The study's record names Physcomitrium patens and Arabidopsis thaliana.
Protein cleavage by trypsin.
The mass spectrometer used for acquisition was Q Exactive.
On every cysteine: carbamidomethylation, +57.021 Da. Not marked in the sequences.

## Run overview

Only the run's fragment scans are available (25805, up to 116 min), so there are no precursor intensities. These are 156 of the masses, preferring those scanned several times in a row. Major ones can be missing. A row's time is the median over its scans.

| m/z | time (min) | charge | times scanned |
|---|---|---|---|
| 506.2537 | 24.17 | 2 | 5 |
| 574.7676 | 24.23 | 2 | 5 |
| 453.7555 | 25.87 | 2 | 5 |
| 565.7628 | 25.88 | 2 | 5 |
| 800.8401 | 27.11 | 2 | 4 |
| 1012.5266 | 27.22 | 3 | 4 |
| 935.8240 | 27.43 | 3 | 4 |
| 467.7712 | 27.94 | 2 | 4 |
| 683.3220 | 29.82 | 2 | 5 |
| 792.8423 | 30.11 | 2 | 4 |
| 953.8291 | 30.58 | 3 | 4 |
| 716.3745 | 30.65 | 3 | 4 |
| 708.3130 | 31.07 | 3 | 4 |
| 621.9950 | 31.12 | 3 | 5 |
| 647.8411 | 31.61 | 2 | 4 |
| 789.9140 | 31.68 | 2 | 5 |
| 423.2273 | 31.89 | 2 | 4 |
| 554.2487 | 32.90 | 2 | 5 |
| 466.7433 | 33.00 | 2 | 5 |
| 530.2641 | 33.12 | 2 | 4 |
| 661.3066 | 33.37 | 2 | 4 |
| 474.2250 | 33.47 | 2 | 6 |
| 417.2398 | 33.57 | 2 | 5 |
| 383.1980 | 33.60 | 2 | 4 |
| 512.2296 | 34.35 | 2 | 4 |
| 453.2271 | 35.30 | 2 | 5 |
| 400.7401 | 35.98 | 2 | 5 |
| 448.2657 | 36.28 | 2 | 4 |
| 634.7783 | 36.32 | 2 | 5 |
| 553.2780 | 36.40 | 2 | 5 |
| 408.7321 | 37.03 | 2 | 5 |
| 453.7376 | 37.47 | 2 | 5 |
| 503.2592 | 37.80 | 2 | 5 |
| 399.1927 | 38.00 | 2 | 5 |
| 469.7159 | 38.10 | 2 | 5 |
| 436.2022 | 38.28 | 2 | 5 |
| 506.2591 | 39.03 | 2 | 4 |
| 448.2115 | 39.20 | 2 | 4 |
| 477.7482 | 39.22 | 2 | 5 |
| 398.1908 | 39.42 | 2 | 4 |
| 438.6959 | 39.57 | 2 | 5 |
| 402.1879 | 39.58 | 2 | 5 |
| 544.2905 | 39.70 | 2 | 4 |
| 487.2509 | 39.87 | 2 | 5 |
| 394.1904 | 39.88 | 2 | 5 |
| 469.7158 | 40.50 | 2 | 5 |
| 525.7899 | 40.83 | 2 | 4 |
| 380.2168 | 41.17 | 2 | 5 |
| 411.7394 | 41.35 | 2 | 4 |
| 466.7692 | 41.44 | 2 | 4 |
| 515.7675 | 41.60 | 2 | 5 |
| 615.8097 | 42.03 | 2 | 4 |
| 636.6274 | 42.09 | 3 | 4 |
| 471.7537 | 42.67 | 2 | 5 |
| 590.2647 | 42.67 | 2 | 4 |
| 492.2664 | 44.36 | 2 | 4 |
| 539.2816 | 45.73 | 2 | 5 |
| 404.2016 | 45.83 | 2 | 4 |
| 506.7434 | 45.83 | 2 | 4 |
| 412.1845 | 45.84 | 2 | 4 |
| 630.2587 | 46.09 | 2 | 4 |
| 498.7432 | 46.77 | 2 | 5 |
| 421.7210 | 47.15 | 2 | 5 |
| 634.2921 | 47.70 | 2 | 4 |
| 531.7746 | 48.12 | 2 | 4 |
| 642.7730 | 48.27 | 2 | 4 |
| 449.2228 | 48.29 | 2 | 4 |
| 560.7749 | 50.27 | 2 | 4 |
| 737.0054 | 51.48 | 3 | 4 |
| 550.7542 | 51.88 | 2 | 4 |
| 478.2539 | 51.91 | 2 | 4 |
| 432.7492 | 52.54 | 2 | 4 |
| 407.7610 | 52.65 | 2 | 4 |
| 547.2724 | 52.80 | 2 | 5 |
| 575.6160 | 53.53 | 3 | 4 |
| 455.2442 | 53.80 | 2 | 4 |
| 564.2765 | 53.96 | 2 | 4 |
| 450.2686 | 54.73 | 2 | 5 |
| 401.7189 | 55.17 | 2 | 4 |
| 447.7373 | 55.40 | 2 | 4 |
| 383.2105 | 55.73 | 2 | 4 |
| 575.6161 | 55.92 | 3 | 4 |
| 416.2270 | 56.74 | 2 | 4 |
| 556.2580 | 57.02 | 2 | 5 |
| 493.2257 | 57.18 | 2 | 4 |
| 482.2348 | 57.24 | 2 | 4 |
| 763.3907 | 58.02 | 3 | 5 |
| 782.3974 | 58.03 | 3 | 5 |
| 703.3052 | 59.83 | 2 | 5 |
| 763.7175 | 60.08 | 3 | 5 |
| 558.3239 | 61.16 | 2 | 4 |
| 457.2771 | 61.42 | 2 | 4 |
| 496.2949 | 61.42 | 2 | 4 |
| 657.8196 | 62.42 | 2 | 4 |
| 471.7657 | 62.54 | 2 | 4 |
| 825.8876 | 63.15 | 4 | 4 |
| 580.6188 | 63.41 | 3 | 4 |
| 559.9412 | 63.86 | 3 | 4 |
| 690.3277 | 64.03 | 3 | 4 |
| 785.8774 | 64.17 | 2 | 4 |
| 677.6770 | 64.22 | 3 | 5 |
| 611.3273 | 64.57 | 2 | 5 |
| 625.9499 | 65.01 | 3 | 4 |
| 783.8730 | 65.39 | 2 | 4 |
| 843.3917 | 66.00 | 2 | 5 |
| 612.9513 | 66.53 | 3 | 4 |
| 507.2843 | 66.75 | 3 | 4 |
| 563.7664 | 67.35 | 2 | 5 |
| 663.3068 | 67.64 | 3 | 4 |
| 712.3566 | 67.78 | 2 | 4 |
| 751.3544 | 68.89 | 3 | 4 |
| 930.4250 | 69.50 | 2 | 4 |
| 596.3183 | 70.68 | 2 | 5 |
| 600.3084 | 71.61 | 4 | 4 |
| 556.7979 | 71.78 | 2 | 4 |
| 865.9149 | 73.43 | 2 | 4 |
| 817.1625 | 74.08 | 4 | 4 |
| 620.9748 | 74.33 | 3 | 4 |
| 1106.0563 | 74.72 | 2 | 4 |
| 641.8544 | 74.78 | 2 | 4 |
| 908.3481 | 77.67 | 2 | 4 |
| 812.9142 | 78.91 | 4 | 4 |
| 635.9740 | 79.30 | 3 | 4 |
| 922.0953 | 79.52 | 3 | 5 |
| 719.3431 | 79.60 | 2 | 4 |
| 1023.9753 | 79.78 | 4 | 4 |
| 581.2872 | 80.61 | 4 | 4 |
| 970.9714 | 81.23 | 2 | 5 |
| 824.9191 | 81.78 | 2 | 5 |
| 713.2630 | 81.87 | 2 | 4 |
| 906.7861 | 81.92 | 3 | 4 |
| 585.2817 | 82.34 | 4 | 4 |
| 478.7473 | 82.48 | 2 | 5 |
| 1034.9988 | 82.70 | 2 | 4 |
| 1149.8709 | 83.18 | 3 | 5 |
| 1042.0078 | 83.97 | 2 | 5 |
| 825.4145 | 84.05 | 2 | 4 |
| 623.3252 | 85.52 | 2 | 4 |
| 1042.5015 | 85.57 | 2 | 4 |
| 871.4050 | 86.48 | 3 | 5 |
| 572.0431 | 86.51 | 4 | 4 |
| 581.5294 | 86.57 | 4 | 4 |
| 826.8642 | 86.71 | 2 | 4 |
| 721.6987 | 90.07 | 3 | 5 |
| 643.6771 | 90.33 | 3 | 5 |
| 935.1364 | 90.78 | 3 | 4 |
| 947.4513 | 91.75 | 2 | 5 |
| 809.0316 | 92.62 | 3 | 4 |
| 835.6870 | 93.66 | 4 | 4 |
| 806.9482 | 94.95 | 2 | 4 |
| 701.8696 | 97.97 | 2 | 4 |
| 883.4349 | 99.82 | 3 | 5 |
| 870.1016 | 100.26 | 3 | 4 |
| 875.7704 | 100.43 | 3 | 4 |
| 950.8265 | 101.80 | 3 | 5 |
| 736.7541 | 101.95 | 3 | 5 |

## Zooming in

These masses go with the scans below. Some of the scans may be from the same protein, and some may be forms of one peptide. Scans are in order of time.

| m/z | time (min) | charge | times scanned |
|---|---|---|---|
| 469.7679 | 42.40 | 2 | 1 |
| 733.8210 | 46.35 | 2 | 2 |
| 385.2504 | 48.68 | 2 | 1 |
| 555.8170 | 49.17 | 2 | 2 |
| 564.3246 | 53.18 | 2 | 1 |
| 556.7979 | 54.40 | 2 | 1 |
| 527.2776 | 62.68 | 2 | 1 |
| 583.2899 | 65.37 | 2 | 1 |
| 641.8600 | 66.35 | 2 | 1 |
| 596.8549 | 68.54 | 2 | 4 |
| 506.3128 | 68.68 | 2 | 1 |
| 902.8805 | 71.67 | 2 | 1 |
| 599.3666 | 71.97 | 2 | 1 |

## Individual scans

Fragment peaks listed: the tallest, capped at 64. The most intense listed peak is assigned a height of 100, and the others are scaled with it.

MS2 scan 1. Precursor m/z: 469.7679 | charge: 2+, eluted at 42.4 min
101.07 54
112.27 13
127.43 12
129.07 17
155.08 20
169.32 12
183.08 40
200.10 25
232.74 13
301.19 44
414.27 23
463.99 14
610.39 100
Fragment matches: y3 +GPK 301.19, y4 +I 414.27, y6 +PV 610.39, b2-H2O 183.08, int(GP) 155.08, int(AQ) 200.10, immonium Q 101.07
Interpretation: EAQPVIGPK - probable
Source protein: a variant or close relative of Uncharacterized protein (LOC112273668, A0A2K1ITG5)

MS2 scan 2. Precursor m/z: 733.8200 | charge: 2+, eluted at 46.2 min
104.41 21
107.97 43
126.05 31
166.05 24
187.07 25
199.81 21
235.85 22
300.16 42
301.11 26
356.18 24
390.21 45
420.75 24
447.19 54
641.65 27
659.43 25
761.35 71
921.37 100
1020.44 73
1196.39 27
Fragment matches: y4 390.21, y9 761.35, y10 +C 921.37, y11 +V 1020.44, b2 +GE 187.07, b3 +I 300.16, b4 +M(ox) 447.19
Interpretation: GEIM(ox)VCGGAAN(deam)GASR - probable
Source protein: Galactose oxidase-like Early set domain-containing protein (LOC112280594, A0A2K1KVW8)

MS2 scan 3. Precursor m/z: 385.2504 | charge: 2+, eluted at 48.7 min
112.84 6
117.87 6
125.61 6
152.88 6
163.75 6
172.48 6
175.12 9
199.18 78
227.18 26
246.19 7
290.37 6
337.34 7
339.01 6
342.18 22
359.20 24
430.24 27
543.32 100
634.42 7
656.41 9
Fragment matches: y1 +R 175.12, y3 +PS 359.20, y4 +A 430.24, y5 +I 543.32, y6 +I 656.41, b2 +II 227.18, y3-NH3 342.18, a2 199.18
Interpretation: IIIAPSR - confident
Source protein: Plastid ribosomal protein S16 (LOC112288211, A0A2K1JUP4)

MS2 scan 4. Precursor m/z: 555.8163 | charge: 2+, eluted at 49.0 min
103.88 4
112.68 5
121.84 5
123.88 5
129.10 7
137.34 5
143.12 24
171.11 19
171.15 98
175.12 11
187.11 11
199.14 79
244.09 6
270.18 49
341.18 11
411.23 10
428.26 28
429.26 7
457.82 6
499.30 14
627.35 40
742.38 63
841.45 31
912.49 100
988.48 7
Fragment matches: y1 +R 175.12, y4 +PGV 428.26, y5 +A 499.30, y6 +Q 627.35, y7 +D 742.38, y8 +V 841.45, y9 +A 912.49, b2 +VV 199.14, b3 +A 270.18, y4-NH3 411.23, a2 171.15, int(VA-CO) 143.12, int(VA) 171.11, int(DQ) 244.09
Interpretation: VVAVDQAPGVR - confident
Source protein: Uncharacterized protein (LOC112273668, A0A2K1ITG5)

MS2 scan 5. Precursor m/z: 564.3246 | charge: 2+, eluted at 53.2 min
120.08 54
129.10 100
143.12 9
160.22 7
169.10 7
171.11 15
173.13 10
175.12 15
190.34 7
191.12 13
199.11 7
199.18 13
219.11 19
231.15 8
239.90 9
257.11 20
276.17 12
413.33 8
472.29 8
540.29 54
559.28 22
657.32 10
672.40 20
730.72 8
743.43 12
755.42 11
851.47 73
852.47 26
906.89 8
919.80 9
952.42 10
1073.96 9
Fragment matches: y1 +R 175.12, y5 540.29, y8 +PTI 851.47, b2 +KF 276.17, immonium F 120.08
Interpretation: KFPTIPGNPR picked at isotope +1 - likely
Source protein: Galactose oxidase-like Early set domain-containing protein (LOC112280594, A0A2K1KVW8), if the peptide is right

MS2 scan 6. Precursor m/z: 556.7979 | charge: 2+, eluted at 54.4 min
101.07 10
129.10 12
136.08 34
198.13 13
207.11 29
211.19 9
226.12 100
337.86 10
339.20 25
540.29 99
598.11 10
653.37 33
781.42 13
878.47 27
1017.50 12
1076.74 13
Fragment matches: y5 540.29, y6 +I 653.37, y7 +Q 781.42, y8 +P 878.47, a2 207.11, int(PQ-CO) 198.13, int(PQ) 226.12, int(PQI) 339.20, immonium Q 101.07, immonium Y 136.08
Interpretation: AYPQIPGNPR - probable
Source protein: Galactose oxidase-like Early set domain-containing protein (LOC112289887, A0A2K1JQW8)

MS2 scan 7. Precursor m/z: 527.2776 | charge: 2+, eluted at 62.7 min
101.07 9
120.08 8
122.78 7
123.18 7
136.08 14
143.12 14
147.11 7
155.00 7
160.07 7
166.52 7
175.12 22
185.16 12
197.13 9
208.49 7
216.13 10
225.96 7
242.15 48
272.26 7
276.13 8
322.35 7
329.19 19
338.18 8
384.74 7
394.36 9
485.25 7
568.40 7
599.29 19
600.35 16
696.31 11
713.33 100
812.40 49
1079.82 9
Fragment matches: y1 +R 175.12, y2 +Y 338.18, y3 +F 485.25, y4 +N 599.29, y5 +N 713.33, y6 +V 812.40, b3 +AGL 242.15, y5-NH3 696.31, a2 101.07, immonium F 120.08, immonium Y 136.08
Interpretation: AGLVNNFYR - confident
Source protein: Peroxidase (LOC112272846, A9U297)

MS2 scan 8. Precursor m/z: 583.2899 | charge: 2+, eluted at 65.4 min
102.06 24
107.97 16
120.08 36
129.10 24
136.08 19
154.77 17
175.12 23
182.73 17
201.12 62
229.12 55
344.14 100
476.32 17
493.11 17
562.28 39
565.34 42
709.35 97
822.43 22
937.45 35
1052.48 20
Fragment matches: y5 562.28, y6 +F 709.35, y7 +I 822.43, y8 +D 937.45, y9 +D 1052.48, b2 +LD 229.12, b3 +D 344.14, y1-H2O 129.10, a2 201.12, immonium E 102.06, immonium F 120.08
Interpretation: LDDIFGTQEK - confident
Source protein: Large ribosomal subunit protein uL4 C-terminal domain-containing protein (LOC112275957, A9RI50)

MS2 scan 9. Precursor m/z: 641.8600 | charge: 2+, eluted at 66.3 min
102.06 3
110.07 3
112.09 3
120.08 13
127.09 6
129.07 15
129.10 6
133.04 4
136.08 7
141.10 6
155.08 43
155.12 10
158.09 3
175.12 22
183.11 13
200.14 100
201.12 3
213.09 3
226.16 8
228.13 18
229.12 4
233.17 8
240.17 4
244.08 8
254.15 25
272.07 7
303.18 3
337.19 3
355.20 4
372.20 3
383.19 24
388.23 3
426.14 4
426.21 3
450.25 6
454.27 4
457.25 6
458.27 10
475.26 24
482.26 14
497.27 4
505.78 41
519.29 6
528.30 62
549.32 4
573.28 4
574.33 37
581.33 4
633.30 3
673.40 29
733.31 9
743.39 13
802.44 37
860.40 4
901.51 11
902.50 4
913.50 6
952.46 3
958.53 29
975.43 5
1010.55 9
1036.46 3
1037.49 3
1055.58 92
Fragment matches: y1 +R 175.12, y3 +VN 388.23, y4 +S 475.26, y5 +V 574.33, y6 +V 673.40, y7 +E 802.44, y8 +V 901.51, y9 +G 958.53, y10 +P 1055.58, y10++ 528.30, b2 +NI 228.13, y1-NH3 158.09, y4-H2O 457.25, y10-H2O++ 519.29, a2 200.14, int(PG-CO) 127.09, int(PG) 155.08, int(VE-CO) 201.12, int(VE) 229.12, int(PGV) 254.15, int(PGVE) 383.19, int(PGVEV) 482.26, int(PGVEVV) 581.33, immonium E 102.06, immonium R-NH3 112.09
Interpretation: NIPGVEVVSVNR - confident
Source protein: Large ribosomal subunit protein uL4 C-terminal domain-containing protein (LOC112275957, A9RI50)

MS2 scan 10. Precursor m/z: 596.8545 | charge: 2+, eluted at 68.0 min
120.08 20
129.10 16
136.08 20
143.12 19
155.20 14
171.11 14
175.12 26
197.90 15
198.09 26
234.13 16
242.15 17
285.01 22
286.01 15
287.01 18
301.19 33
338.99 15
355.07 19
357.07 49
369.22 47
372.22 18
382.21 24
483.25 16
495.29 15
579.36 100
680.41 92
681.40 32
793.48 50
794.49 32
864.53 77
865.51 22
Fragment matches: y1 +R 175.12, y3 +PP 369.22, y5 +PL 579.36, y6 +T 680.41, y8 +AI 864.53, b3-H2O 198.09, b5-H2O 382.21, b6-H2O 495.29, int(GL-CO) 143.12, int(GL) 171.11, int(GLA) 242.15
Interpretation: GTGLAITPLPPR - confident
Source protein: 30S ribosomal protein (LOC112292859, A9TLI9)

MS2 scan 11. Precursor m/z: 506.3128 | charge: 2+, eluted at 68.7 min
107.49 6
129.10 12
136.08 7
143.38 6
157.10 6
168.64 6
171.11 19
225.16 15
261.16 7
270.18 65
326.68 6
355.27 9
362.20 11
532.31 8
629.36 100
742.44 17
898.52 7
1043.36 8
Fragment matches: y2 +NK 261.16, y3 +T 362.20, y5 +GL 532.31, y6 +P 629.36, y7 +L 742.44, y9 +GV 898.52, b2 +LG 171.11, b3 +V 270.18, y1-H2O 129.10, int(GV) 157.10
Interpretation: LGVLPGLTNK - confident
Source protein: Small ribosomal subunit protein uS4c (rps4, Q6YXP3)

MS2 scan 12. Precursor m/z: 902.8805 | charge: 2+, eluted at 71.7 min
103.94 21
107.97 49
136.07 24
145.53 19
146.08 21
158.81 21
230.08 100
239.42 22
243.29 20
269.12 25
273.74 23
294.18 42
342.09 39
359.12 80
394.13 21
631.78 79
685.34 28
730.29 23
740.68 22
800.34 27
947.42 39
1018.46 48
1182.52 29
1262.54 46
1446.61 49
Fragment matches: y2 +FK 294.18, y5 +NNY 685.34, y7 +FD 947.42, y8 +A 1018.46, y10 +PM(ox) 1262.54, y10++ 631.78, y12 +PS 1446.61, b2 +ND 230.08, b3 +E 359.12, b3-NH3 342.09, immonium Y 136.07
Interpretation: NDEPSPM(ox)AFDNNYFK - confident
Source protein: Peroxidase (LOC112272846, A9U297)

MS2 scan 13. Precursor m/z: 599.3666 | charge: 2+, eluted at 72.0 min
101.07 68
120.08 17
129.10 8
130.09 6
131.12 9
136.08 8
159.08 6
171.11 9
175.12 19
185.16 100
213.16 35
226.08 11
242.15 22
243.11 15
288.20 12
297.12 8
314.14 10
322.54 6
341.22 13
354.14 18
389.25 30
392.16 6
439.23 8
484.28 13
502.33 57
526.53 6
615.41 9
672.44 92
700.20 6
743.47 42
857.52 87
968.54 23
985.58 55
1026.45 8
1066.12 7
Fragment matches: y1 +R 175.12, y2 +L 288.20, y3 +T 389.25, y4 +L 502.33, y5 +I 615.41, y6 +G 672.44, y7 +A 743.47, y8 +N 857.52, y9 +Q 985.58, b2 +VL 213.16, b3 +Q 341.22, y9-NH3 968.54, y9-H2O++ 484.28, a2 185.16, int(GI) 171.11, int(LQ) 242.15, int(QN) 243.11, int(QNA) 314.14, immonium Q 101.07
Interpretation: VLQNAGILTLR - confident
Source protein: a variant or close relative of Large ribosomal subunit protein bL9c (PHYPA_000220, A0A2K1L6Y2)

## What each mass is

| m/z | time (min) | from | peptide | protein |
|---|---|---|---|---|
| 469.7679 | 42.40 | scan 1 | EAQPVIGPK | a variant or close relative of Uncharacterized protein (A0A2K1ITG5) |
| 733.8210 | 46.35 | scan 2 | GEIM(ox)VCGGAAN(deam)GASR | Galactose oxidase-like Early set domain-containing protein (A0A2K1KVW8) |
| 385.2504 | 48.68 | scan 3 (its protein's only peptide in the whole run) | IIIAPSR | Plastid ribosomal protein S16 (A0A2K1JUP4) (rests on one peptide) |
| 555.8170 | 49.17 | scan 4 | VVAVDQAPGVR | Uncharacterized protein (A0A2K1ITG5) |
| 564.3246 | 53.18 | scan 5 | KFPTIPGNPR picked at isotope +1 (uncertain) | Galactose oxidase-like Early set domain-containing protein (A0A2K1KVW8), if the peptide is right |
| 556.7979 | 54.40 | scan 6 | AYPQIPGNPR | Galactose oxidase-like Early set domain-containing protein (A0A2K1JQW8) |
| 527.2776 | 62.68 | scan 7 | AGLVNNFYR | Peroxidase (A9U297) |
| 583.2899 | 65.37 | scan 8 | LDDIFGTQEK | Large ribosomal subunit protein uL4 C-terminal domain-containing protein (A9RI50) |
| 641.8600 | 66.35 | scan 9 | NIPGVEVVSVNR | Large ribosomal subunit protein uL4 C-terminal domain-containing protein (A9RI50) |
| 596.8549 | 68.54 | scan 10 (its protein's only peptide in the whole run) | GTGLAITPLPPR | 30S ribosomal protein (A9TLI9) (rests on one peptide) |
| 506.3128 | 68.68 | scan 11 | LGVLPGLTNK | rps4 |
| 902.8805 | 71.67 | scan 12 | NDEPSPM(ox)AFDNNYFK | Peroxidase (A9U297) |
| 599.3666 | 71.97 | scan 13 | VLQNAGILTLR | a variant or close relative of Large ribosomal subunit protein bL9c (A0A2K1L6Y2) |

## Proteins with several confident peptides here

- Scans 1 and 4: 2 peptides of Uncharacterized protein (LOC112273668, A0A2K1ITG5) or of its close relatives.
- Scans 7 and 12: 2 peptides of Peroxidase (LOC112272846, A9U297). These scans cover residues 26-34 and 240-254 of its 321 residues.
- Scans 8 and 9: 2 peptides of Large ribosomal subunit protein uL4 C-terminal domain-containing protein (LOC112275957, A9RI50). These scans cover residues 226-237 and 263-272 of its 403 residues.